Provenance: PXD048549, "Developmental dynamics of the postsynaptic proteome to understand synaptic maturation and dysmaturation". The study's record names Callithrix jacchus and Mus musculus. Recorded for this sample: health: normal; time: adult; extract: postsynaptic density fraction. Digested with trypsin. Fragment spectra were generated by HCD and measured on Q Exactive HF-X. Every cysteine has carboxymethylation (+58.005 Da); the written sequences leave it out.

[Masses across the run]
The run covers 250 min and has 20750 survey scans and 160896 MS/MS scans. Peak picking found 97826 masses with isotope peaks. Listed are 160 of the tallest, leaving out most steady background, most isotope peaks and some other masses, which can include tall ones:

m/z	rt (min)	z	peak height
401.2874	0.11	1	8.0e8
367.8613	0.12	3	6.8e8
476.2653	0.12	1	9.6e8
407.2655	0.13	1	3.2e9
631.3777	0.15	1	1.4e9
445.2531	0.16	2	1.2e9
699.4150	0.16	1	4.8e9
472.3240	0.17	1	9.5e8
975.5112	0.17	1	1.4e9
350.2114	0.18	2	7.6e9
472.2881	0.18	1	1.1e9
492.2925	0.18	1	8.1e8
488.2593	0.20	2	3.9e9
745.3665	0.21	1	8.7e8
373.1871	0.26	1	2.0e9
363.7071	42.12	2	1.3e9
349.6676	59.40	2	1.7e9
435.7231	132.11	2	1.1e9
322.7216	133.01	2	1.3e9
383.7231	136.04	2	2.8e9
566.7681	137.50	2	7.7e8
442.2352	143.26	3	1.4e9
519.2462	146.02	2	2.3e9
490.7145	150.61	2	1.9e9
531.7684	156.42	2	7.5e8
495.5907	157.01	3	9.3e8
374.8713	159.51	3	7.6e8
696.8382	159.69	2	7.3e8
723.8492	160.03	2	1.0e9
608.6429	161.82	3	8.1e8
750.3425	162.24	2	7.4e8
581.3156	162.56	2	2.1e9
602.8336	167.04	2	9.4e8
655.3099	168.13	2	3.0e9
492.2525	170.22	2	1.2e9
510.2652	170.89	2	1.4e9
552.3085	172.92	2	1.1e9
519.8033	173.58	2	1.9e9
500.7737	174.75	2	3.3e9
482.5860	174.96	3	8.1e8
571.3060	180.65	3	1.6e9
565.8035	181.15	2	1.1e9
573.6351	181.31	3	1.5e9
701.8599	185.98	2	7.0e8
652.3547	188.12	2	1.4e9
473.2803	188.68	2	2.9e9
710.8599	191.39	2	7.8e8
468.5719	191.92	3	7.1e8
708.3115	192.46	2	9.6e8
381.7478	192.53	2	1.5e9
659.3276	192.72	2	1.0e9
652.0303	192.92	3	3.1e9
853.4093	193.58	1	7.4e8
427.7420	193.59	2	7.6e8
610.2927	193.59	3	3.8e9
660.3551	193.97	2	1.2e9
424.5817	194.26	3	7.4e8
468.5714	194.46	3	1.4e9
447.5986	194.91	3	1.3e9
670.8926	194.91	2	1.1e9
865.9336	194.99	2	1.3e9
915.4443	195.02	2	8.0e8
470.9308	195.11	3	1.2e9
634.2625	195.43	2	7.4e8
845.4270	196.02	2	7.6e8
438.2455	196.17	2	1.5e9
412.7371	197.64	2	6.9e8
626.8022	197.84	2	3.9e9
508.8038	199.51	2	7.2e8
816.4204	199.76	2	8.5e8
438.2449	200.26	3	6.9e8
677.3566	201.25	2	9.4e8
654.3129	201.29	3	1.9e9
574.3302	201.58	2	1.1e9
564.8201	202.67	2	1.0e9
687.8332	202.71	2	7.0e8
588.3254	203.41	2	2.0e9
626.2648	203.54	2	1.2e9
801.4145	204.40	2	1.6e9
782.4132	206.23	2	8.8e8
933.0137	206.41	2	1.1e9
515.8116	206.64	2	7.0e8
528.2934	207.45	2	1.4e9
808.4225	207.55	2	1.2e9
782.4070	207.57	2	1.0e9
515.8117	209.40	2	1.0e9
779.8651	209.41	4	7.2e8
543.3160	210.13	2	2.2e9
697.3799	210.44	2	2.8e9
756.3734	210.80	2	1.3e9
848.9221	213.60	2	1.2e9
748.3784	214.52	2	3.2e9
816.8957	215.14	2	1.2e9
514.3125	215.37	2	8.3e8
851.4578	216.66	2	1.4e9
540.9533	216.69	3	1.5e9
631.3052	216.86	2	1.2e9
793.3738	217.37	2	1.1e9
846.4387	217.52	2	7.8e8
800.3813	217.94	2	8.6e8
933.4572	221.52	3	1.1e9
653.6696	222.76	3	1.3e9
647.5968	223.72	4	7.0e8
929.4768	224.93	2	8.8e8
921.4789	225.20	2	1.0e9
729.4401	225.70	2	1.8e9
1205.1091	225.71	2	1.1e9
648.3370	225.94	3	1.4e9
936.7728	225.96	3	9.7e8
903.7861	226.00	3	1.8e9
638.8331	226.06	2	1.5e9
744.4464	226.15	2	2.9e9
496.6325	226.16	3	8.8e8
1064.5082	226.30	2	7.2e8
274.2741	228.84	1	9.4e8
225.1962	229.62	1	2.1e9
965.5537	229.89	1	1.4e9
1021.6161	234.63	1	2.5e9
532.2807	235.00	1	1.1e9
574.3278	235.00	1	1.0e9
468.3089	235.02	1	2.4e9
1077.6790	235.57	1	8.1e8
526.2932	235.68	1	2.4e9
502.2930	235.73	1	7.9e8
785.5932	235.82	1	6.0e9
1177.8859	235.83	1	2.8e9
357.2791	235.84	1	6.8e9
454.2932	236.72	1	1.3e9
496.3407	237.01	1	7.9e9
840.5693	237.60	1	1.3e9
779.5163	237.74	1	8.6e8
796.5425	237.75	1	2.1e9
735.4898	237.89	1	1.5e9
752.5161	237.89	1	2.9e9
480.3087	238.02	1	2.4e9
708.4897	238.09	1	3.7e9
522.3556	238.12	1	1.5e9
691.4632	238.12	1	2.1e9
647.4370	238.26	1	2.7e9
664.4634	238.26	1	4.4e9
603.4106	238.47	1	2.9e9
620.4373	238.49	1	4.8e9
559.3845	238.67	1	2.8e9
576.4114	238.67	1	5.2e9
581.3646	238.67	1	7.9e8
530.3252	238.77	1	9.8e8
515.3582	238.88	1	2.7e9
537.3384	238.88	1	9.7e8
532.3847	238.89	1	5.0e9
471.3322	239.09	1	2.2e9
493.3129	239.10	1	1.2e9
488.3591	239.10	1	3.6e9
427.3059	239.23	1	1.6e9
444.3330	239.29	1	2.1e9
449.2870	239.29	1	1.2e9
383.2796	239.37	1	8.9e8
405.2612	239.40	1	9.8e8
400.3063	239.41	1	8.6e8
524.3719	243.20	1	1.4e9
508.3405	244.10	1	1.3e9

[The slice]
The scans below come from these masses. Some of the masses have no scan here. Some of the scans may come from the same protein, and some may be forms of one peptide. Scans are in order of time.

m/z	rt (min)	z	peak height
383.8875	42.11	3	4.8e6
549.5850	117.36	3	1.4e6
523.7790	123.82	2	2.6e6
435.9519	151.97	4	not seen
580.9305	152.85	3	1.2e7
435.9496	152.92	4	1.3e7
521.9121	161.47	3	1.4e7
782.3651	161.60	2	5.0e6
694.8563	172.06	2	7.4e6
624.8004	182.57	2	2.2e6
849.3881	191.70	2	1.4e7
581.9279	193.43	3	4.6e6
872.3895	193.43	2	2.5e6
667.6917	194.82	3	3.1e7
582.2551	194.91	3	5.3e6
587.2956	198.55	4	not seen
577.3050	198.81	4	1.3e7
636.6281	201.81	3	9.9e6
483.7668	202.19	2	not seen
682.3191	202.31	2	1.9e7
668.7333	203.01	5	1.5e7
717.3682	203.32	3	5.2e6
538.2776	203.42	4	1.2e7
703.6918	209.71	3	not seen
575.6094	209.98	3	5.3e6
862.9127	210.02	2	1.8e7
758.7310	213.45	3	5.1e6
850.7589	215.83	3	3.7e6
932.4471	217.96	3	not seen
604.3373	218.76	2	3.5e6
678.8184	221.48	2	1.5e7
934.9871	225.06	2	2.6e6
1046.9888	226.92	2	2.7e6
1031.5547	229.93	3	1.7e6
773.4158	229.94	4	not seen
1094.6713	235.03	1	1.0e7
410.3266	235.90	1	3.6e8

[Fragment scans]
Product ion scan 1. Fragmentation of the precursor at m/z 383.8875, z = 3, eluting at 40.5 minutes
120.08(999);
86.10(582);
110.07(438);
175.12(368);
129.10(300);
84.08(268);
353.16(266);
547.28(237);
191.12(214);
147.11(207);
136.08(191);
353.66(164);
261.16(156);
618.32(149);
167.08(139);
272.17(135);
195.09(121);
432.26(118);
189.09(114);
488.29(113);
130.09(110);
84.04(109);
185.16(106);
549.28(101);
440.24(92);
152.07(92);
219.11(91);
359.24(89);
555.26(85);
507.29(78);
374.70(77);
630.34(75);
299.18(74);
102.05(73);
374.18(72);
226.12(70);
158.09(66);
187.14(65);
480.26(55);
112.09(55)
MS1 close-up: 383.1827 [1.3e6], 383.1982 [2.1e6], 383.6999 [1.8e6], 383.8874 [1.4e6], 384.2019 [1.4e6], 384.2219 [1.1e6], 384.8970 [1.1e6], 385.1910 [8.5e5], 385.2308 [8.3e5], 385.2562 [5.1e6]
Peak labels: [(84.04, "Imm-E-H2O"), (86.10, "Imm-L/I"), (102.05, "Imm-E"), (110.07, "Imm-H"), (112.09, "Imm-R-NH3"), (158.09, "y1-NH3"), (175.12, "y1"), (195.09, "b2"), (359.24, "y3"), (488.29, "y4"), (549.28, "b5")]
Peptide call: GHRPTLEALR [99%]
Protein: Spectrin beta chain (SPTBN2, U3BXF1)

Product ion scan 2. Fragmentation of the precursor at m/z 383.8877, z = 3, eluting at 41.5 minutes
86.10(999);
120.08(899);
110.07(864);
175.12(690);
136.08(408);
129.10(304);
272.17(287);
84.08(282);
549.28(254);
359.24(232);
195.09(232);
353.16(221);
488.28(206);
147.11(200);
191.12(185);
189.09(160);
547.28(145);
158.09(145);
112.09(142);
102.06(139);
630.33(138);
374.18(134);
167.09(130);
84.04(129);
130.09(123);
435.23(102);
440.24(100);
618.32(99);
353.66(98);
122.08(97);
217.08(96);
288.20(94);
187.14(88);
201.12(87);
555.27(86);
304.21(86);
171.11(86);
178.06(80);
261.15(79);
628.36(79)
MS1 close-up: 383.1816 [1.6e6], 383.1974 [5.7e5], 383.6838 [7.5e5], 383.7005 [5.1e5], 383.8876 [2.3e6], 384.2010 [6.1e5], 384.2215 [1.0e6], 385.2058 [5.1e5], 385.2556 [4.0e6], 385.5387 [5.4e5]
The same precursor as scan 1. Recurring here: scan 1's b2, b5, y1, y3 and y4.
Peak labels: [(84.04, "Imm-E-H2O"), (86.10, "Imm-L/I"), (102.06, "Imm-E"), (110.07, "Imm-H"), (112.09, "Imm-R-NH3"), (158.09, "y1-NH3"), (167.09, "a2"), (175.12, "y1"), (195.09, "b2"), (288.20, "y2"), (359.24, "y3"), (488.28, "y4"), (549.28, "b5")]
Peptide call: GHRPTLEALR [99%]
Protein: Spectrin beta chain (SPTBN2, U3BXF1)

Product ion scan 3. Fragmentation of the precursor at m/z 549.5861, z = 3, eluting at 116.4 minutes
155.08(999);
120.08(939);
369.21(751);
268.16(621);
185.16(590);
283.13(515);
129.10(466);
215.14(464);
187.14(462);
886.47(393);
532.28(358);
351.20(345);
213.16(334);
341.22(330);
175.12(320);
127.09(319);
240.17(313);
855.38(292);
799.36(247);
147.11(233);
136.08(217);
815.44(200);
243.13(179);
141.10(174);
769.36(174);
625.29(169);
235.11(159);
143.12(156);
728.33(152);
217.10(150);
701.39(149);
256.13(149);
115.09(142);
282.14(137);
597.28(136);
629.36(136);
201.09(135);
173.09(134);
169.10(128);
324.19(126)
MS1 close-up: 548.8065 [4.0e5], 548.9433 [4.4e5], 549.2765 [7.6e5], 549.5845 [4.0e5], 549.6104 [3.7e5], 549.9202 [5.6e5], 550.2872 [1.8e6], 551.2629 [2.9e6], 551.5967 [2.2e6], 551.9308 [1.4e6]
Peak labels: [(120.08, "Imm-F"), (175.12, "y1"), (235.11, "a2"), (769.36, "y6")]
Peptide call: FDSELSQAHEEAQR [60%]; alternatively other [40%]
Protein: Unconventional myosin-XVIIIa (MYO18A, U3BYE8), if the peptide is right

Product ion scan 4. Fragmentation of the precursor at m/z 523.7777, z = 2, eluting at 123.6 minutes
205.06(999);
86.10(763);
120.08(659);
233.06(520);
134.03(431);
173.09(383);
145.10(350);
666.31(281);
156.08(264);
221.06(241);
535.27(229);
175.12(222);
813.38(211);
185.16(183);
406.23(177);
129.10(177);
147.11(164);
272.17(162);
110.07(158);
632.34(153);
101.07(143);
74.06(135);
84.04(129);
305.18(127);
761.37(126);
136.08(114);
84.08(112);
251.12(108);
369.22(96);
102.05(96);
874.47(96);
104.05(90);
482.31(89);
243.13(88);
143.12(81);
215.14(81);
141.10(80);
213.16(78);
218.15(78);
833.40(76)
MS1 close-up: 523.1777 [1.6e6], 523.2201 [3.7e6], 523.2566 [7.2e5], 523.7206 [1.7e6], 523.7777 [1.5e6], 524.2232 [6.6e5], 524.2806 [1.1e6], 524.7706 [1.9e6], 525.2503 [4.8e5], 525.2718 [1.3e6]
Peak labels: [(74.06, "a1"), (84.04, "Imm-E-H2O"), (86.10, "Imm-L/I"), (101.07, "Imm-Q"), (102.05, "Imm-E"), (145.10, "a2"), (173.09, "b2"), (175.12, "y1"), (632.34, "y5"), (761.37, "y6"), (874.47, "y7")]
Peptide call: TALEEQLSR [99%]
Protein: Unconventional myosin-XVIIIa (MYO18A, U3BYE8)
Another precursor seems to contribute: CAFMETSAK, 2+, precursor 523.22. Ions: y1 147.11, y2 218.15, b2 233.06, y3 305.18, y4 406.23, y5 535.27, y6 666.31, y7 813.38

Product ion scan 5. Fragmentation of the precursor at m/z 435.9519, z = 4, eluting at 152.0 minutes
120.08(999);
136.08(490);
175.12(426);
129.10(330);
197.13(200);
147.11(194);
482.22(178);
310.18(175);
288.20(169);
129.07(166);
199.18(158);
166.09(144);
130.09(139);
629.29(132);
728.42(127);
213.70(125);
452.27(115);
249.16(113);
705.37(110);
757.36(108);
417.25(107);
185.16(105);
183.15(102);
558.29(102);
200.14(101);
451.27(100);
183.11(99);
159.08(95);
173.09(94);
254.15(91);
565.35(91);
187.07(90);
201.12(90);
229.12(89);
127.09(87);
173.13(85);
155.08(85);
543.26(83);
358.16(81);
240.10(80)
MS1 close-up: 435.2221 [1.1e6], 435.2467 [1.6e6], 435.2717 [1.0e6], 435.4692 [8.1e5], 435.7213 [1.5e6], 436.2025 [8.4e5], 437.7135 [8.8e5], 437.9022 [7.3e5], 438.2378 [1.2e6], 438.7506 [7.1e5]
Peak labels: [(120.08, "Imm-F"), (175.12, "y1"), (240.10, "b2-H2O"), (288.20, "y2"), (358.16, "y5++"), (417.25, "y3")]
Peptide call: EQQHFLQDCHELR [90%]
Protein: Spectrin beta chain (SPTBN2, U3BXF1)

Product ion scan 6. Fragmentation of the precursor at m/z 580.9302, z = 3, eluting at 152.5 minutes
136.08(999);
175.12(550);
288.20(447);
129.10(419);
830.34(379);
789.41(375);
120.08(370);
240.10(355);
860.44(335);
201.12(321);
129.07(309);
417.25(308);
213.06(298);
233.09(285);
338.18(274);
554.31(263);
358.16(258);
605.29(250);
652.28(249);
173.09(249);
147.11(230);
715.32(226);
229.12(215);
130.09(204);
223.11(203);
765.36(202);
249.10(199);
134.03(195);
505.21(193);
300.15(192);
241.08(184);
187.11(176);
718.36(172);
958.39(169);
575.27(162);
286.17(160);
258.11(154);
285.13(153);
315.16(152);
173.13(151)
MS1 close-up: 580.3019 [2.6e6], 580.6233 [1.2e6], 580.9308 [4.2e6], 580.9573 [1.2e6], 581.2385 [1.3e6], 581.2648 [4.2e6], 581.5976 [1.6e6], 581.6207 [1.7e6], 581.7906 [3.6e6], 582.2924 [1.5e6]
Same neutral mass as scan 5, at another charge. Shared peaks include scan 5's y1, y2, y3 and y5++.
Peak labels: [(120.08, "Imm-F"), (175.12, "y1"), (240.10, "b2-H2O"), (241.08, "b2-NH3"), (258.11, "b2"), (285.13, "internal HF"), (288.20, "y2"), (358.16, "y5++"), (417.25, "y3"), (505.21, "b4-H2O"), (554.31, "y4"), (575.27, "parent-NH3+++"), (652.28, "b5-H2O"), (715.32, "y5"), (765.36, "b6-H2O"), (830.34, "y6"), (958.39, "y7")]
Peptide call: EQQHFLQDCHELR [99%]
Protein: Spectrin beta chain (SPTBN2, U3BXF1)

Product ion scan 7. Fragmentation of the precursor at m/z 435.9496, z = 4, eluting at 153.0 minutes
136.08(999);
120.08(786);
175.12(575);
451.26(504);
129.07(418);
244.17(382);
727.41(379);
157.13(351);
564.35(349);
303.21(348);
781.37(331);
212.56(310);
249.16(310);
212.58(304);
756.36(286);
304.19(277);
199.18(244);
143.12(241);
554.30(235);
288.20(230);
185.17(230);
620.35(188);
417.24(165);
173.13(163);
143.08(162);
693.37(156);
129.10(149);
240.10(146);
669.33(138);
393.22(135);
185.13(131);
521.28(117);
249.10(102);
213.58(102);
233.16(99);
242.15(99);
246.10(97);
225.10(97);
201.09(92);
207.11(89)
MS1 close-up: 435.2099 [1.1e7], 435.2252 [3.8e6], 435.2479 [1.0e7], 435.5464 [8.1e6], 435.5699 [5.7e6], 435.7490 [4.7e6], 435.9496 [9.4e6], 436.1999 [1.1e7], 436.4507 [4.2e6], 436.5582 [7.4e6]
The same neutral mass as scan 6, in a different charge state and at about the same time. The peaks in common include scan 6's y1, y2, y3 and y4.
Peak labels: [(120.08, "Imm-F"), (175.12, "y1"), (240.10, "b2-H2O"), (288.20, "y2"), (417.24, "y3"), (554.30, "y4")]
Peptide call: EQQHFLQDCHELR [90%]
Protein: Spectrin beta chain (SPTBN2, U3BXF1)

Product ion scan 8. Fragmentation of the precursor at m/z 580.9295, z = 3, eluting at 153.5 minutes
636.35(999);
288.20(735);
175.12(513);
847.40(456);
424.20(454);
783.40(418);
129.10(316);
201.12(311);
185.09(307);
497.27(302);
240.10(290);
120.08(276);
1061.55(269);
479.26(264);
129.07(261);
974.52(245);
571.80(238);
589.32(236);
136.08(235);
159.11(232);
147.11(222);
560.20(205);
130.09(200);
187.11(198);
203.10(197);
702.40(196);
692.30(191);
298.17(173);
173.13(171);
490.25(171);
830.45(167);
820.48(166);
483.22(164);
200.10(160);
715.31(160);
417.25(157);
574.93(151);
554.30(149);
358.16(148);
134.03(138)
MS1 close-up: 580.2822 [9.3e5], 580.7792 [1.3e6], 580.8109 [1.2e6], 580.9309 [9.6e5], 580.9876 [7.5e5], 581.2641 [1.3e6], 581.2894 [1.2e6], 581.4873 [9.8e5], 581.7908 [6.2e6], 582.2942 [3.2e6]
Same precursor as scan 6. The peaks in common include that scan's y1, y2, y3, y4, y5 and y5++.
Peak labels: [(120.08, "Imm-F"), (175.12, "y1"), (240.10, "b2-H2O"), (288.20, "y2"), (358.16, "y5++"), (417.25, "y3"), (554.30, "y4"), (574.93, "parent-H2O+++"), (715.31, "y5")]
Peptide call: EQQHFLQDCHELR [90%]
Protein: Spectrin beta chain (SPTBN2, U3BXF1)
Another precursor seems to contribute: VSGSQIVDIDK, 2+, precursor 580.81. Ions: y1 147.11, b2 187.11, y4 490.25, y5 589.32, y6 702.40, y7 830.45, y9 974.52, y10 1061.55

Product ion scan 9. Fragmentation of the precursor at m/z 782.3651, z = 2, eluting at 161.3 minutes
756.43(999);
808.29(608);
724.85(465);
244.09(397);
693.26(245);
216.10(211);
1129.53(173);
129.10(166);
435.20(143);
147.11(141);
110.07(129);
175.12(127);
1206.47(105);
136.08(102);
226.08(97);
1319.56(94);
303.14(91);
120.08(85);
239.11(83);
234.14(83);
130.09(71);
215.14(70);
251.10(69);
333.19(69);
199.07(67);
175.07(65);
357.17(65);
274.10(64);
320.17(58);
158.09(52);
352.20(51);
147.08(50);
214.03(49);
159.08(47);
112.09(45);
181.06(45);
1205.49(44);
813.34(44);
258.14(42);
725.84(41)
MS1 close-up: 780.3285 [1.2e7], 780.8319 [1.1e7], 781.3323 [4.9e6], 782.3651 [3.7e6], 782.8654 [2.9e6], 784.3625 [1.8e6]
Peak labels: [(112.09, "Imm-R-NH3"), (136.08, "Imm-Y"), (158.09, "y1-NH3"), (175.12, "y1"), (251.10, "a2"), (320.17, "internal YR"), (435.20, "b3"), (693.26, "b5"), (724.85, "y12++"), (756.43, "y7"), (808.29, "b6"), (1129.53, "y10")]
Peptide call: DYRPCDPQLVSGR [90%]
Protein: Spectrin beta chain (SPTBN2, U3BXF1)

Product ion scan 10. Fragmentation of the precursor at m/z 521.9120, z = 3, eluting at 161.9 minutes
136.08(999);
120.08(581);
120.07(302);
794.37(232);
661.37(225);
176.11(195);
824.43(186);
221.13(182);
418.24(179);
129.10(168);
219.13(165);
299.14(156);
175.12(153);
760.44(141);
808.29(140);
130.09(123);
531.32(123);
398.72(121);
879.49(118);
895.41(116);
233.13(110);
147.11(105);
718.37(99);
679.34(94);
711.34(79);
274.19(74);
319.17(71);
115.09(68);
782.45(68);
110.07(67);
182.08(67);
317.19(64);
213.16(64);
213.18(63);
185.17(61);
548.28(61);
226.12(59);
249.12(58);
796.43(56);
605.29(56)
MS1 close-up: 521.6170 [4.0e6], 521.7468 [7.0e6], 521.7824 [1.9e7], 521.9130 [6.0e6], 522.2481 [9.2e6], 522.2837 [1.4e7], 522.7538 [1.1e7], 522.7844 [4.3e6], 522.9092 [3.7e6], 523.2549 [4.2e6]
Peak labels: [(136.08, "Imm-Y"), (175.12, "y1"), (319.17, "y3"), (418.24, "y4"), (531.32, "y5"), (808.29, "b6")]
Peptide call: DYRPCDPQLVSGR [90%]
Protein: Spectrin beta chain (SPTBN2, U3BXF1)

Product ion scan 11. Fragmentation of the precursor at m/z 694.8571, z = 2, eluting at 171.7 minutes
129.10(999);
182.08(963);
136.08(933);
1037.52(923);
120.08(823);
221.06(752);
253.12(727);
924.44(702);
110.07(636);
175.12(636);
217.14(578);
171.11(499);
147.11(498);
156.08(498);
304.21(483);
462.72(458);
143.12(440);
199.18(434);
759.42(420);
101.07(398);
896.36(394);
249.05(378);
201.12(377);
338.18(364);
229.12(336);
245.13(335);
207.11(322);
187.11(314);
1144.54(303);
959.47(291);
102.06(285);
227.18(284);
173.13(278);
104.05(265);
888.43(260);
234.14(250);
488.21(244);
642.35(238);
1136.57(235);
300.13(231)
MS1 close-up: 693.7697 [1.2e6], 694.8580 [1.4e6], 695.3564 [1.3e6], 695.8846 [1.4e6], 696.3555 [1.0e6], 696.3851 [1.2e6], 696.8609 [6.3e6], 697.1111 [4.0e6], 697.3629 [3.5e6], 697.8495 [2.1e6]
Peak labels: [(102.06, "Imm-E"), (110.07, "Imm-H"), (136.08, "Imm-Y"), (182.08, "y1"), (253.12, "y2"), (462.72, "b8++"), (924.44, "b8"), (1037.52, "b9"), (1136.57, "b10")]
Peptide call: KHEAIETDIVAY [80%]; alternatively other [20%]
Protein: Spectrin beta chain (SPTBN2, U3BXF1), if the peptide is right

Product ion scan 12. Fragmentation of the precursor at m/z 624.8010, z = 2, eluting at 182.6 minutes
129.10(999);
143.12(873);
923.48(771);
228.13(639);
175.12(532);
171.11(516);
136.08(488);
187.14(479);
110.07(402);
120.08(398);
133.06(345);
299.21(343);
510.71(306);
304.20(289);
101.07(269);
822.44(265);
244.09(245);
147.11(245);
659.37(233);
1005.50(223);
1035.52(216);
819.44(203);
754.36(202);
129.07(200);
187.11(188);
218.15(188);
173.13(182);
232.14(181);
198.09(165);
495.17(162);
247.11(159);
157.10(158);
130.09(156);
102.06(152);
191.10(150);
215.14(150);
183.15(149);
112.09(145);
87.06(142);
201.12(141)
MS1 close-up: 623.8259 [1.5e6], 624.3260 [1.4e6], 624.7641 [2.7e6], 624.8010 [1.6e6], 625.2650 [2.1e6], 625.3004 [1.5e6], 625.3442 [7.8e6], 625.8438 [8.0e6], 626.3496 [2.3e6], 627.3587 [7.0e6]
Peak labels: [(101.07, "Imm-Q"), (112.09, "Imm-R-NH3"), (120.08, "Imm-F"), (175.12, "y1"), (232.14, "y2"), (244.09, "b2"), (819.44, "y7"), (1005.50, "y9")]
Peptide call: N(deam)QDAAQQFLGR [20%]; alternatively NQ(deam)DAAQQFLGR [10%]; alternatively other [70%]
Too few site-determining ions to place the modification firmly.
Protein: Spectrin beta chain (SPTBN2, U3BXF1), if the peptide is right

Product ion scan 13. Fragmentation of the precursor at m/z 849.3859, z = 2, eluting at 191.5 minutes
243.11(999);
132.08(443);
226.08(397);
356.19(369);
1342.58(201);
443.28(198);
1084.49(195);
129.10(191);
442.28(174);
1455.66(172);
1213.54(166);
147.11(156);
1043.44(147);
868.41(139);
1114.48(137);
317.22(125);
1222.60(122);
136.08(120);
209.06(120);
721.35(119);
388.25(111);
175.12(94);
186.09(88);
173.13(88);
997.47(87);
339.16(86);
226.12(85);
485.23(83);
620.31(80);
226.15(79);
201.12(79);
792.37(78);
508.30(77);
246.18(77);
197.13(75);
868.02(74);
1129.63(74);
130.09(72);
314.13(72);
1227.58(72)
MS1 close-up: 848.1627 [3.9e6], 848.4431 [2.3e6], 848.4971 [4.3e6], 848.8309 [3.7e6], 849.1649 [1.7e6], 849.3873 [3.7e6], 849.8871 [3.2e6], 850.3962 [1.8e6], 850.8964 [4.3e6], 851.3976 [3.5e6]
Peak labels: [(129.10, "y1-H2O"), (130.09, "y1-NH3"), (147.11, "y1"), (226.08, "b2-NH3"), (243.11, "b2"), (246.18, "y2"), (317.22, "y3"), (339.16, "b3-NH3"), (356.19, "b3"), (388.25, "y4"), (485.23, "b4"), (620.31, "y6"), (721.35, "y7"), (792.37, "y14++"), (997.47, "y9"), (1084.49, "y10"), (1213.54, "y11"), (1342.58, "y12"), (1455.66, "y13")]
Peptide call: NQLEESEFTCAAAVK [99%]
Protein: Unconventional myosin-XVIIIa (MYO18A, U3BYE8)

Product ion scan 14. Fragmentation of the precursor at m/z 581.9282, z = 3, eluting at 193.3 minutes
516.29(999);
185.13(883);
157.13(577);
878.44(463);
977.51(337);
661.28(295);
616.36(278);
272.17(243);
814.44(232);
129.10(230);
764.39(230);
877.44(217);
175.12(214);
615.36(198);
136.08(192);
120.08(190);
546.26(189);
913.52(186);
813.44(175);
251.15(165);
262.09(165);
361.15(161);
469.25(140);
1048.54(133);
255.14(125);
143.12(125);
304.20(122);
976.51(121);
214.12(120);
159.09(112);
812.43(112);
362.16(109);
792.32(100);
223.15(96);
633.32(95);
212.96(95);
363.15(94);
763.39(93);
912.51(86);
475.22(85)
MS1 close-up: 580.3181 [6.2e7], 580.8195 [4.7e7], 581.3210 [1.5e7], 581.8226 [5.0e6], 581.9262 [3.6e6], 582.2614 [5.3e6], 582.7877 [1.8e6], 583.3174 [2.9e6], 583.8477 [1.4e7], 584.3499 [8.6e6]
Peak labels: [(120.08, "Imm-F"), (175.12, "y1"), (475.22, "y4"), (546.26, "y5"), (633.32, "b5"), (661.28, "y6"), (792.32, "y7")]
Peptide call: KLEDFMSTMDANGER [90%]
Protein: Spectrin beta chain (SPTBN2, U3BXF1)

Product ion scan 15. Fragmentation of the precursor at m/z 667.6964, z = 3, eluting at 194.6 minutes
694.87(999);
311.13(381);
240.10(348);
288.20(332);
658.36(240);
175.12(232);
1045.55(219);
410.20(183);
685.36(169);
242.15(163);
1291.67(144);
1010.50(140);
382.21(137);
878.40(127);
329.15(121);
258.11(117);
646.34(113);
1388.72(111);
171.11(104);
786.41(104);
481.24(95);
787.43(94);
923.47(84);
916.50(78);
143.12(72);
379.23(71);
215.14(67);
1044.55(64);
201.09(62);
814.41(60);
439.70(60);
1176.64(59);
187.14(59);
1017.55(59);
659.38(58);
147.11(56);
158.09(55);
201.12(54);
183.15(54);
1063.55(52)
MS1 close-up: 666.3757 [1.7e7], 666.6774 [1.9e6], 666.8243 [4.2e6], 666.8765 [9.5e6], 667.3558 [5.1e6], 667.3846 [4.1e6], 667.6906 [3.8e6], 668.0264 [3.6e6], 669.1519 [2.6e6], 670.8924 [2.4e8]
Peak labels: [(143.12, "internal AV-CO"), (158.09, "y1-NH3"), (171.11, "internal AV"), (175.12, "y1"), (201.12, "internal LS"), (240.10, "b2-H2O"), (242.15, "internal AVA"), (258.11, "b2"), (311.13, "b3-H2O"), (329.15, "b3"), (379.23, "internal ALPP"), (410.20, "b4-H2O"), (481.24, "b5-H2O"), (646.34, "y12++"), (685.36, "y6"), (694.87, "y13++"), (786.41, "y7"), (923.47, "y8"), (1010.50, "y9"), (1291.67, "y12"), (1388.72, "y13")]
Peptide call: EQAVALPPALSHTPEVQGR isolated at M+1 [90%]
Protein: Spectrin beta chain (SPTBN2, U3BXF1)

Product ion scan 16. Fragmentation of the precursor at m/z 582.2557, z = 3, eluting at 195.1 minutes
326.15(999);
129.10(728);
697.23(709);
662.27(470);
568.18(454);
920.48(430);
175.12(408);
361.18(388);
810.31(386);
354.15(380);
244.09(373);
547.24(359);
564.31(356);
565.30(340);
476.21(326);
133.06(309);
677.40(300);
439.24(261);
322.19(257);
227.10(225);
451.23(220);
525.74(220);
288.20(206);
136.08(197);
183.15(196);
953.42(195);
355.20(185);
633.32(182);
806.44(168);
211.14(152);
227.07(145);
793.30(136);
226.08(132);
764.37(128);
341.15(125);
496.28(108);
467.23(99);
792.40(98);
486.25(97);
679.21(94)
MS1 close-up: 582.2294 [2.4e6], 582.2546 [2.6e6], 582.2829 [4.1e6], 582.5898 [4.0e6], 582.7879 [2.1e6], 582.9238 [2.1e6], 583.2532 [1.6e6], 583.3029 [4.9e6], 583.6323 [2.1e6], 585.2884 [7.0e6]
Relative to scan 14, the neutral mass is about 0.98 Da heavier. The peaks in common include scan 14's b5 and y1. Shifted by that mass: scan 14's y4 to 476.21, y5 to 547.24, y6 to 662.27.
Peak labels: [(175.12, "y1"), (244.09, "internal AN(deam)G"), (361.18, "y3"), (476.21, "y4"), (486.25, "b4"), (547.24, "y5"), (633.32, "b5"), (662.27, "y6"), (764.37, "b6")]
Peptide call: KLEDFMSTMDAN(deam)GER [99%]
Protein: Spectrin beta chain (SPTBN2, U3BXF1)

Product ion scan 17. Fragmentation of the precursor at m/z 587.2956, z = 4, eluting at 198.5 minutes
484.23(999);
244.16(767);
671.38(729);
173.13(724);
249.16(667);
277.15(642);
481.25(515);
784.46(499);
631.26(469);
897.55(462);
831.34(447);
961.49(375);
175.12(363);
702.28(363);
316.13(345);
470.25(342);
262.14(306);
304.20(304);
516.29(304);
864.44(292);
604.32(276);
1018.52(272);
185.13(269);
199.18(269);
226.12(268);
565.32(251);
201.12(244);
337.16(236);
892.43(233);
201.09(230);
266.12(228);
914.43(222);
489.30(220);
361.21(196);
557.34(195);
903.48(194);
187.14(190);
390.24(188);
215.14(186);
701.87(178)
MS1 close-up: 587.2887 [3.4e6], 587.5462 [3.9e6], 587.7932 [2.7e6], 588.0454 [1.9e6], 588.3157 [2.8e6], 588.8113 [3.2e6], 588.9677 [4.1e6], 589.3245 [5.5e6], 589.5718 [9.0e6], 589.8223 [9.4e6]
Peak labels: [(262.14, "y2"), (266.12, "b2"), (316.13, "b5++"), (337.16, "b3"), (361.21, "y3"), (484.23, "b4"), (489.30, "y4"), (604.32, "y5"), (631.26, "b5"), (701.87, "y12++"), (831.34, "b7"), (903.48, "y7"), (1018.52, "y8")]
Peptide call: HQAFM(ox)AELAANKDWLDKVDK [99%]
Protein: Spectrin beta chain (SPTBN2, U3BXF1)

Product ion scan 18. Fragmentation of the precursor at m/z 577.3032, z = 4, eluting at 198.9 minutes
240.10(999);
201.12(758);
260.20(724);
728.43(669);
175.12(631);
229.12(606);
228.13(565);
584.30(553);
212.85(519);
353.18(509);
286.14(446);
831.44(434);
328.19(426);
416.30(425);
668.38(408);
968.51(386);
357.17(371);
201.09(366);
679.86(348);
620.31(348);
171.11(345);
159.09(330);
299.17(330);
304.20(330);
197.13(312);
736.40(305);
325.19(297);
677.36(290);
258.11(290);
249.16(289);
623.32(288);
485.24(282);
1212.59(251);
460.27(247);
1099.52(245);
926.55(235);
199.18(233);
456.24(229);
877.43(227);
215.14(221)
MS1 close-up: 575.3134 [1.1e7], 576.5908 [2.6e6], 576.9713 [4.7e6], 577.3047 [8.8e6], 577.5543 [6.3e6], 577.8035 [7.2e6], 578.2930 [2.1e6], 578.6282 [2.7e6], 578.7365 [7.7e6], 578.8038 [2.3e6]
Peak labels: [(175.12, "y1"), (228.13, "b2"), (286.14, "internal AVD"), (299.17, "b3"), (416.30, "y3"), (584.30, "b6"), (620.31, "y10++"), (668.38, "y5"), (736.40, "b8-H2O"), (831.44, "y6"), (968.51, "y7")]
Peptide call: VQAVDAVAAELAAEHYHDIKR [90%]
Protein: Spectrin beta chain (SPTBN2, U3BXF1)

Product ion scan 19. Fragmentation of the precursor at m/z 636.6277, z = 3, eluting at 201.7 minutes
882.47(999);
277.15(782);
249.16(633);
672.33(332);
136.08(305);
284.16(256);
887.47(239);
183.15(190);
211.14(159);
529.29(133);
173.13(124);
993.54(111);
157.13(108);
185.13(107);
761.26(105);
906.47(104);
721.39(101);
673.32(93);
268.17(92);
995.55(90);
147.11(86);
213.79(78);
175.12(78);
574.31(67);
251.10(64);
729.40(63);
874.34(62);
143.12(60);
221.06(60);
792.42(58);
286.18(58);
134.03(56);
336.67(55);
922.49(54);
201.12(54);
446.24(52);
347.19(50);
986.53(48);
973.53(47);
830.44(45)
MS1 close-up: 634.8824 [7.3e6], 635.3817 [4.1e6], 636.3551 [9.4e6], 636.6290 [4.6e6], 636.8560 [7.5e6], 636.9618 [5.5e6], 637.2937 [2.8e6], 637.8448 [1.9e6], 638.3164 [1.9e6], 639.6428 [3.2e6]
Peak labels: [(134.03, "a1"), (136.08, "Imm-Y"), (147.11, "y1"), (347.19, "y3"), (574.31, "y5"), (721.39, "y6"), (761.26, "b6"), (792.42, "y7"), (874.34, "b7"), (906.47, "y8")]
Peptide call: CNAHYNLQNAFNLAEK [99%]
Protein: Spectrin beta chain (SPTBN2, U3BXF1)

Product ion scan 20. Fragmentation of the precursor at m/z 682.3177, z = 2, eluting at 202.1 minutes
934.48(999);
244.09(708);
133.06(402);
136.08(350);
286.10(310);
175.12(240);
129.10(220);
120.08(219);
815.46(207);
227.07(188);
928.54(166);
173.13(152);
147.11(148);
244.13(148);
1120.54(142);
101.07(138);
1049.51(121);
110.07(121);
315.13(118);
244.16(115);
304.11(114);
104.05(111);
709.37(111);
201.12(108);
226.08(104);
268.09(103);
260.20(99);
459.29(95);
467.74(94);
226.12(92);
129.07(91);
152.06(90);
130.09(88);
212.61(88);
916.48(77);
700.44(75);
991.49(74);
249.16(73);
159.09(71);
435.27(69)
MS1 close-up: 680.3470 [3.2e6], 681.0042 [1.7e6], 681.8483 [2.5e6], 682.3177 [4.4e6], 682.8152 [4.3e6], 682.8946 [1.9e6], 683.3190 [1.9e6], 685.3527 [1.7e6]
Peak labels: [(101.07, "Imm-Q"), (120.08, "Imm-F"), (175.12, "y1"), (226.08, "b2-H2O"), (226.12, "internal PQ"), (227.07, "b2-NH3"), (244.09, "b2"), (315.13, "b3"), (435.27, "y3"), (467.74, "y7++"), (709.37, "y5"), (934.48, "y7"), (1049.51, "y8"), (1120.54, "y9")]
Peptide call: DQADPQCLFLR [99%]
Protein: Spectrin beta chain (SPTBN2, U3BXF1)

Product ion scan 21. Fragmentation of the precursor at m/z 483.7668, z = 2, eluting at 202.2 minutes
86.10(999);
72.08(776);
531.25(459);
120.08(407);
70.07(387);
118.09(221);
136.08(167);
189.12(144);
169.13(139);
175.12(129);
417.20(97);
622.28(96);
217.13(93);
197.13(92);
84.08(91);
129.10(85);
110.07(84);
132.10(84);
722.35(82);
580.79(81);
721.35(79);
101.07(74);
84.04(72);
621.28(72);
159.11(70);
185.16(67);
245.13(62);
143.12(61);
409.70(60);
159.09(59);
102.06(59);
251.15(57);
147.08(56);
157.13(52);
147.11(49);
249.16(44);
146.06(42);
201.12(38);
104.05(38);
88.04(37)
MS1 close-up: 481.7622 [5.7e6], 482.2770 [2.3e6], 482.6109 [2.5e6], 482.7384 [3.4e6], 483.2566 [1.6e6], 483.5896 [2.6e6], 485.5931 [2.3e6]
Peak labels: no assignments
Peptide call: none found

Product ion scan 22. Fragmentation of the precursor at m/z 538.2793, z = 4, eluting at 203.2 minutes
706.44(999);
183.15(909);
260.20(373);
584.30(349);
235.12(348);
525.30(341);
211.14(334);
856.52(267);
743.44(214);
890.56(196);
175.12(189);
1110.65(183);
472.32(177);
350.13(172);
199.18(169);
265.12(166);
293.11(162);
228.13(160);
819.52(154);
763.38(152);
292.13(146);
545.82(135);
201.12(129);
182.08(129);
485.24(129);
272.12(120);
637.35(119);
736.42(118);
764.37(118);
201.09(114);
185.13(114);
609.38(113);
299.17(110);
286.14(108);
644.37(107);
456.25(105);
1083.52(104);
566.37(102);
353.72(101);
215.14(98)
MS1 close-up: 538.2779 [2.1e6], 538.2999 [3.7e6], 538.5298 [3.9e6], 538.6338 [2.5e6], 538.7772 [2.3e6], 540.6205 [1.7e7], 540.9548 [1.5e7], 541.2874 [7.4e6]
Against scan 18, this peptide measures about 156.10 Da lighter. Recurring here: that scan's b2, b3 and b6. Shifted by that mass: that scan's y3 to 260.20 (y2 here).
Peak labels: [(228.13, "b2"), (260.20, "y2"), (299.17, "b3"), (584.30, "b6"), (1083.52, "y9")]
Peptide call: VQAVDAVAAELAAEHYHDIK [90%]
Protein: Spectrin beta chain (SPTBN2, U3BXF1)

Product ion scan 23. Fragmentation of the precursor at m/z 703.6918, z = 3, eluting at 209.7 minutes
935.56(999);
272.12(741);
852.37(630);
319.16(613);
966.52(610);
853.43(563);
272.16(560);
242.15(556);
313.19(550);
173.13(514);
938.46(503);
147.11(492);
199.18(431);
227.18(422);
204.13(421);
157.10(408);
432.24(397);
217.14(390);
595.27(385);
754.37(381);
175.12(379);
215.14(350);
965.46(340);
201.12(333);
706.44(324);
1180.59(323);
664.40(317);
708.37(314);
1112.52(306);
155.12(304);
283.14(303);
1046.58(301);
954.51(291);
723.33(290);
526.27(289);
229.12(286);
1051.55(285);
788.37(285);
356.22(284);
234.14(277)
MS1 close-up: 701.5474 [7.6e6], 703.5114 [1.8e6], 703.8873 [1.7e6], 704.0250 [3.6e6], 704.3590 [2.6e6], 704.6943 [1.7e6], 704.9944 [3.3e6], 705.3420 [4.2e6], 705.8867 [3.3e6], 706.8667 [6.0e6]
Peak labels: [(147.11, "y1"), (242.15, "b2"), (313.19, "b3"), (595.27, "y5"), (723.33, "y6"), (788.37, "y7-CH4SO"), (852.37, "y7"), (965.46, "y8"), (1112.52, "y9")]
Peptide call: LQALQSQVEFLEQSM(ox)VDK [90%]
Protein: Unconventional myosin-XVIIIa (MYO18A, U3BYE8)

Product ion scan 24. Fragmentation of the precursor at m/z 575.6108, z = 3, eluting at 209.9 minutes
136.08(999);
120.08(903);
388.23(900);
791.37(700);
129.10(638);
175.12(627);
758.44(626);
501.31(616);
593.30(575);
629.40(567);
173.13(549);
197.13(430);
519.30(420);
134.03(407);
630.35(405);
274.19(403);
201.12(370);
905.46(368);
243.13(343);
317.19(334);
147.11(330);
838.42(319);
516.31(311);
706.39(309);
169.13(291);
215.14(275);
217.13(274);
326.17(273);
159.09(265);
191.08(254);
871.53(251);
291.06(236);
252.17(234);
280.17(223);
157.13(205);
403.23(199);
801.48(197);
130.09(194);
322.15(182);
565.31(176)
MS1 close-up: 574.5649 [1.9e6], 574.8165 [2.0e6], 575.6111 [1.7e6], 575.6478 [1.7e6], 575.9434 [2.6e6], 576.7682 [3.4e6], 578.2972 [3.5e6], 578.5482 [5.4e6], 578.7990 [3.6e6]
Peak labels: [(136.08, "Imm-Y"), (175.12, "y1"), (215.14, "a2"), (243.13, "b2"), (317.19, "y3"), (388.23, "y4"), (501.31, "y5"), (630.35, "y6"), (791.37, "y7")]
Peptide call: LEQSYEALCELAAAR [99%]
Protein: Spectrin beta chain (SPTBN2, U3BXF1)

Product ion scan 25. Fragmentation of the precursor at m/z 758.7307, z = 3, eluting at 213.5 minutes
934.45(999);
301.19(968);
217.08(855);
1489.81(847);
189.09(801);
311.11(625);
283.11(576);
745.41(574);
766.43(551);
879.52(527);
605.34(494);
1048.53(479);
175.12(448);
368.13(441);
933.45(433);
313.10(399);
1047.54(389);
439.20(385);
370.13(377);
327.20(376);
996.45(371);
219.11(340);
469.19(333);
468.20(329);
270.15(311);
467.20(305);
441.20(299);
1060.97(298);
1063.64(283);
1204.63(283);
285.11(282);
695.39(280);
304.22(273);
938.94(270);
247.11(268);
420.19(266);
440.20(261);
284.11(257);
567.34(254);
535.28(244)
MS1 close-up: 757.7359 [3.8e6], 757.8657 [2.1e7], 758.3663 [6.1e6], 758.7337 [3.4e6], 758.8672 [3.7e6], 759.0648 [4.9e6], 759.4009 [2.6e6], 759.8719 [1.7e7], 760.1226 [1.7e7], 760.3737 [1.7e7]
Peak labels: [(175.12, "y1"), (189.09, "a2"), (217.08, "b2"), (270.15, "internal PAT"), (567.34, "y5"), (695.39, "y6"), (745.41, "y14++"), (766.43, "y7"), (879.52, "y8"), (1063.64, "y10"), (1489.81, "y14")]
Peptide call: SEEGPATLPEAEALLAQHAALR [90%]
Protein: Spectrin beta chain (SPTBN2, U3BXF1)

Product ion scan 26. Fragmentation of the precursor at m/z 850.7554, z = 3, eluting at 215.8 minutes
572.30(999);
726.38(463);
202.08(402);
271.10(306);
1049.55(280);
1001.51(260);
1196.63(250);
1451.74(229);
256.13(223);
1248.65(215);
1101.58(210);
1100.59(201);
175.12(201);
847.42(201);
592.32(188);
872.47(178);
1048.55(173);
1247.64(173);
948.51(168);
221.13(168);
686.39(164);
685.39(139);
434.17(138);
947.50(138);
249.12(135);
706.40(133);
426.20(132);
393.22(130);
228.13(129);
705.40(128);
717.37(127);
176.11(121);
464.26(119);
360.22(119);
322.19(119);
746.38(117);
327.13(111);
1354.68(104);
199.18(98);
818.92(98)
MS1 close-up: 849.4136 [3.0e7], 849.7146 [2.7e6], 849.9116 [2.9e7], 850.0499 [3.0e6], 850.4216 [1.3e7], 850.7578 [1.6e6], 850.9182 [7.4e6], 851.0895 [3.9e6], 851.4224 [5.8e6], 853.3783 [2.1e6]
Peak labels: [(175.12, "y1"), (249.12, "a2"), (686.39, "y13++"), (746.38, "y7"), (847.42, "y8")]
Peptide call: FETLEPEM(ox)NALAVQITAVNDTAR isolated at M+1 [35%]; alternatively FETLEPEM(ox)N(deam)ALAVQITAVNDTAR [10%]; alternatively other [55%]
Deamidation and a 13C precursor both add about 1 Da.
Protein: Spectrin beta chain (SPTBN2, U3BXF1), if the peptide is right

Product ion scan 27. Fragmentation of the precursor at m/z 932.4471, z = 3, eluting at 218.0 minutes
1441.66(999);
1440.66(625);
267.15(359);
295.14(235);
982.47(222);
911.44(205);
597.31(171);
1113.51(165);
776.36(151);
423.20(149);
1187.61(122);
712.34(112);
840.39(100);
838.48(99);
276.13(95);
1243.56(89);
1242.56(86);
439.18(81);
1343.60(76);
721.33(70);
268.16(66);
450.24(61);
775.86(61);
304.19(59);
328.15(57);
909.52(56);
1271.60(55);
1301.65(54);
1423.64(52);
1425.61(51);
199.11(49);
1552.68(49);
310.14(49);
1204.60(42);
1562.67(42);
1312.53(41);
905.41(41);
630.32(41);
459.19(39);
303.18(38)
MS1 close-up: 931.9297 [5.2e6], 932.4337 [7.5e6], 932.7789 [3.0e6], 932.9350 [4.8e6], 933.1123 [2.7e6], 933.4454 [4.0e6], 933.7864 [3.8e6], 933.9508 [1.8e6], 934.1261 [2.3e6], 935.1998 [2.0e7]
Peak labels: [(1312.53, "y10"), (1425.61, "y11"), (1562.67, "y12")]
Peptide call: AALTSALSIQNYHLECTETQAWMR [60%]; alternatively other [40%]
Protein: Spectrin beta chain (SPTBN2, U3BXF1), if the peptide is right
Another precursor seems to contribute: AFLADPSAFAAAAPVAAATTAAPAAAAAAPAK, 3+, precursor 932.50. Ions: y10 838.48, y11 909.52, b13 1204.60, b14 1301.65

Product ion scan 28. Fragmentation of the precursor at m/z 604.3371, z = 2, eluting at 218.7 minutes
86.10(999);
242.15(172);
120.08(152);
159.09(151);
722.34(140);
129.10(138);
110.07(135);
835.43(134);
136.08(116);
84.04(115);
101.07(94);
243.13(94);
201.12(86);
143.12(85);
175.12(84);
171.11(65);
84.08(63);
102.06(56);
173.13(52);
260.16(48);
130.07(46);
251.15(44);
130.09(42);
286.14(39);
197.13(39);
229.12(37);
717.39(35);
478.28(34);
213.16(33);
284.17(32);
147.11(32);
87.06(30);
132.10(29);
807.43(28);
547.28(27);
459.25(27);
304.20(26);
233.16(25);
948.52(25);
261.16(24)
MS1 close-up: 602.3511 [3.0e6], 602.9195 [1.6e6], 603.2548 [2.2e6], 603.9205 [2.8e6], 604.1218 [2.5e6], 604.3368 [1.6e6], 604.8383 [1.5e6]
Peak labels: [(84.04, "Imm-E-H2O"), (86.10, "Imm-L/I"), (101.07, "Imm-Q"), (102.06, "Imm-E"), (110.07, "Imm-H"), (132.10, "y1"), (201.12, "internal VE-CO"), (229.12, "internal VE"), (242.15, "y2-H2O"), (243.13, "y2-NH3"), (251.15, "b2"), (260.16, "y2"), (286.14, "internal GVE"), (478.28, "b5"), (722.34, "b7"), (807.43, "a8"), (835.43, "b8"), (948.52, "b9")]
Peptide call: HLAGVEDLLQL [99%]
Protein: Spectrin beta chain (SPTBN2, U3BXF1)

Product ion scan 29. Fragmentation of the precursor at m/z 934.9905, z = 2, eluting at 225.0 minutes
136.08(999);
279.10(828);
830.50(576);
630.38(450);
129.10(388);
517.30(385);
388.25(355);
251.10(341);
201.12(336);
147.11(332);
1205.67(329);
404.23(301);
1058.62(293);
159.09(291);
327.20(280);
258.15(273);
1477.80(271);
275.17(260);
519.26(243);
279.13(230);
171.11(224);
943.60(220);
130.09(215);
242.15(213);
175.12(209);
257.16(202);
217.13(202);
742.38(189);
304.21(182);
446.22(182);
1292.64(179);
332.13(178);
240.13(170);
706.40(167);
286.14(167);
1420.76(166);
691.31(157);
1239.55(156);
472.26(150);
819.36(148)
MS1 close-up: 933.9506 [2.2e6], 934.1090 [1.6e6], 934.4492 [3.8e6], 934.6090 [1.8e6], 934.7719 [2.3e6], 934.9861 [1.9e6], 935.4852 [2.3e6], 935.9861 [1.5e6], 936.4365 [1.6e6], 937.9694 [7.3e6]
Peak labels: [(129.10, "y1-H2O"), (130.09, "y1-NH3"), (136.08, "Imm-Y"), (147.11, "y1"), (171.11, "internal LG"), (201.12, "internal IS"), (242.15, "internal IQ"), (251.10, "a2"), (257.16, "y2-H2O"), (258.15, "y2-NH3"), (275.17, "y2"), (279.10, "b2"), (286.14, "internal DLG"), (388.25, "y3"), (517.30, "y4"), (630.38, "y5"), (830.50, "y7"), (1058.62, "y9"), (1205.67, "y10"), (1420.76, "y13"), (1477.80, "y14")]
Peptide call: YDLGGGTFDISILEIQK [99%]
Protein: Stress-70 protein, mitochondrial (HSPA9, F7GCZ5)

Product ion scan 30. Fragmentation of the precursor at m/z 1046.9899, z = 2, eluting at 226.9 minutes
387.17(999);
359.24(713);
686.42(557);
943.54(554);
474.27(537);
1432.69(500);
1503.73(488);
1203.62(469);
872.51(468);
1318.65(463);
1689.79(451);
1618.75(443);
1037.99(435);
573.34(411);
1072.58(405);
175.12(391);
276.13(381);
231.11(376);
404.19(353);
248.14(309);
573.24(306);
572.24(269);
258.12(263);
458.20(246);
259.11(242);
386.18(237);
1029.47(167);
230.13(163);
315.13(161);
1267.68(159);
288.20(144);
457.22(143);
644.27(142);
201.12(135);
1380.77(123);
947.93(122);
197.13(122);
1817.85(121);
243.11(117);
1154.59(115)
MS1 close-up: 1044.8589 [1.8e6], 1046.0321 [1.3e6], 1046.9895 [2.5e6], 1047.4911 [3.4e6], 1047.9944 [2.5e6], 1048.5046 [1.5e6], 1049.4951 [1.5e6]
Peak labels: [(175.12, "y1"), (248.14, "a2"), (258.12, "b2-H2O"), (259.11, "b2-NH3"), (276.13, "b2"), (288.20, "y2"), (315.13, "internal QAD"), (359.24, "y3"), (386.18, "b3-H2O"), (387.17, "b3-NH3"), (404.19, "b3"), (457.22, "b4-H2O"), (458.20, "b4-NH3"), (474.27, "y4"), (572.24, "b5-H2O"), (573.24, "b5-NH3"), (573.34, "y5"), (644.27, "b6-NH3"), (686.42, "y6"), (872.51, "y7"), (943.54, "y8"), (1037.99, "parent-H2O++"), (1072.58, "y9"), (1203.62, "y10"), (1318.65, "y11"), (1432.69, "y12"), (1503.73, "y13"), (1618.75, "y14"), (1689.79, "y15"), (1817.85, "y16")]
Peptide call: QFQADANDMEAWLVDALR [99%]
Protein: Spectrin beta chain (SPTBN2, U3BXF1)

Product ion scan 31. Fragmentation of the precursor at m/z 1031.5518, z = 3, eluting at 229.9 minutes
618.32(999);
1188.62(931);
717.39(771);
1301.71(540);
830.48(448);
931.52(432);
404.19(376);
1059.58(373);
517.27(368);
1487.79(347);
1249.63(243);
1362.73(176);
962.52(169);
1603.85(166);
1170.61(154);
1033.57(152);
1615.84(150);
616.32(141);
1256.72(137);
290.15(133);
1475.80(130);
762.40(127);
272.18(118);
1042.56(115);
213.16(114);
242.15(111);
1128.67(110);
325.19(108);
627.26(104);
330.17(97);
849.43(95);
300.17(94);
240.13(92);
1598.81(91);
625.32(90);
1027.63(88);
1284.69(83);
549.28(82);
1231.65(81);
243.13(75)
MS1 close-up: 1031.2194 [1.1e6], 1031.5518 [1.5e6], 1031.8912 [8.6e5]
Peak labels: [(213.16, "b2"), (242.15, "internal LQ"), (243.13, "internal EL"), (272.18, "internal WI-CO"), (290.15, "y2"), (300.17, "internal WI"), (330.17, "internal ESL"), (404.19, "y3"), (517.27, "y4"), (616.32, "b11-H2O++"), (618.32, "y5"), (625.32, "b11++"), (717.39, "y6"), (762.40, "b6"), (830.48, "y7"), (849.43, "b7"), (931.52, "y8"), (962.52, "b8"), (1033.57, "b9"), (1042.56, "y9-NH3"), (1059.58, "y9"), (1170.61, "y10-H2O"), (1188.62, "y10"), (1249.63, "b11"), (1284.69, "y11-NH3"), (1301.71, "y11"), (1362.73, "b12"), (1475.80, "b13"), (1487.79, "y12"), (1598.81, "y13-NH3"), (1603.85, "b14"), (1615.84, "y13")]
Peptide call: LVEKYESLASELLQWIEQTIVTLNDR isolated at M+2 [99%]
Protein: Spectrin beta chain (SPTBN2, U3BXF1)

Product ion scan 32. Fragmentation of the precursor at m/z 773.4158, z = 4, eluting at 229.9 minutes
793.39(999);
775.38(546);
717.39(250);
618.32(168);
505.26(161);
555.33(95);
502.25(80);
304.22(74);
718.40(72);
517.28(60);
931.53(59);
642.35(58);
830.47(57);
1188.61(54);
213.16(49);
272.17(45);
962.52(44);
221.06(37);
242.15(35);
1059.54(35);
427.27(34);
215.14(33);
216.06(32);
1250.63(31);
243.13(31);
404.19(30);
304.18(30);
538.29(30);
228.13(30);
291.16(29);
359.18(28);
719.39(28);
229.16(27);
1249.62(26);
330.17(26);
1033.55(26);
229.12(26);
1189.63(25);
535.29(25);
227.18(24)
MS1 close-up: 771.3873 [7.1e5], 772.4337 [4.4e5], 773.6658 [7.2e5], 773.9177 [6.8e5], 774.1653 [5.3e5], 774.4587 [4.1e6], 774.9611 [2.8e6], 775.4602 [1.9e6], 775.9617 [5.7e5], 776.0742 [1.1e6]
Peak labels: [(213.16, "b2"), (330.17, "internal ESL"), (404.19, "y3"), (517.28, "y4"), (618.32, "y5"), (642.35, "y11-H2O++"), (717.39, "y6"), (830.47, "y7"), (931.53, "y8"), (962.52, "b8"), (1033.55, "b9"), (1188.61, "y10"), (1249.62, "b11"), (1250.63, "b11 isotope")]
Peptide call: LVEKYESLASELLQWIEQTIVTLNDR [90%]
Protein: Spectrin beta chain (SPTBN2, U3BXF1)

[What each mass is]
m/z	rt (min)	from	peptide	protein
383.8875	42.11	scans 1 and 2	GHRPTLEALR	SPTBN2
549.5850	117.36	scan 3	FDSELSQAHEEAQR (uncertain)	MYO18A, if the peptide is right
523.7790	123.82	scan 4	TALEEQLSR	MYO18A
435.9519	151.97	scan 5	EQQHFLQDCHELR	SPTBN2
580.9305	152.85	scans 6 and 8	EQQHFLQDCHELR	SPTBN2
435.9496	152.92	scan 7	EQQHFLQDCHELR	SPTBN2
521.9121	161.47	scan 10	DYRPCDPQLVSGR	SPTBN2
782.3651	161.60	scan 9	DYRPCDPQLVSGR	SPTBN2
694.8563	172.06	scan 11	KHEAIETDIVAY (uncertain)	SPTBN2, if the peptide is right
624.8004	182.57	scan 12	N(deam)QDAAQQFLGR (only a guess)	SPTBN2, if the peptide is right
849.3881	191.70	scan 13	NQLEESEFTCAAAVK	MYO18A
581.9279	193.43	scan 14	KLEDFMSTMDANGER	SPTBN2
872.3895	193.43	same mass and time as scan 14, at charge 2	KLEDFMSTMDANGER	SPTBN2
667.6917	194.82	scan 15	EQAVALPPALSHTPEVQGR isolated at M+1	SPTBN2
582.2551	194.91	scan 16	KLEDFMSTMDAN(deam)GER	SPTBN2
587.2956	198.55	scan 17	HQAFM(ox)AELAANKDWLDKVDK	SPTBN2
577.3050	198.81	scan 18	VQAVDAVAAELAAEHYHDIKR	SPTBN2
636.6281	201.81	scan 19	CNAHYNLQNAFNLAEK	SPTBN2
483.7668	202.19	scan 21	unknown	-
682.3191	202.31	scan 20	DQADPQCLFLR	SPTBN2
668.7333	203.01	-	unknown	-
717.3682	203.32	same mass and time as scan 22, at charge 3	VQAVDAVAAELAAEHYHDIK	SPTBN2
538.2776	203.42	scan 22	VQAVDAVAAELAAEHYHDIK	SPTBN2
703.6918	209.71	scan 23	LQALQSQVEFLEQSM(ox)VDK	MYO18A
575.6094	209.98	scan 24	LEQSYEALCELAAAR	SPTBN2
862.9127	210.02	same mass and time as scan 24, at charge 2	LEQSYEALCELAAAR	SPTBN2
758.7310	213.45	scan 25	SEEGPATLPEAEALLAQHAALR	SPTBN2
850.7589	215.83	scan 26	FETLEPEM(ox)NALAVQITAVNDTAR isolated at M+1 (only a guess)	SPTBN2, if the peptide is right
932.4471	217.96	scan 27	AALTSALSIQNYHLECTETQAWMR (uncertain)	SPTBN2, if the peptide is right
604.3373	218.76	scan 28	HLAGVEDLLQL	SPTBN2
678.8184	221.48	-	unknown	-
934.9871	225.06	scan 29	YDLGGGTFDISILEIQK	HSPA9
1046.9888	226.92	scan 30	QFQADANDMEAWLVDALR	SPTBN2
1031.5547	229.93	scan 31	LVEKYESLASELLQWIEQTIVTLNDR isolated at M+2	SPTBN2
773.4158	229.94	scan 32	LVEKYESLASELLQWIEQTIVTLNDR	SPTBN2
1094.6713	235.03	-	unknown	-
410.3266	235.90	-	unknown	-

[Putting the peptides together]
- Scans 1, 2, 5, 6, 7, 8, 9, 10, 14, 15, 16, 17, 18, 19, 20, 22, 24, 25, 28, 30, 31 and 32: 15 peptides of Spectrin beta chain (SPTBN2, U3BXF1). These scans cover residues 231-246, 306-331, 481-501, 562-572, 603-615, 619-633, 751-768, 798-826, 1090-1111, 1134-1144, 1213-1227, 1279-1291 and 1319-1338 of its 2394 residues. Scans 11, 12, 26 and 27 may belong here too.
- Scans 4, 13 and 23: 3 peptides of Unconventional myosin-XVIIIa (MYO18A, U3BYE8). These scans cover residues 1690-1704, 1728-1736 and 1797-1814 of its 2055 residues. Scan 3 may belong here too.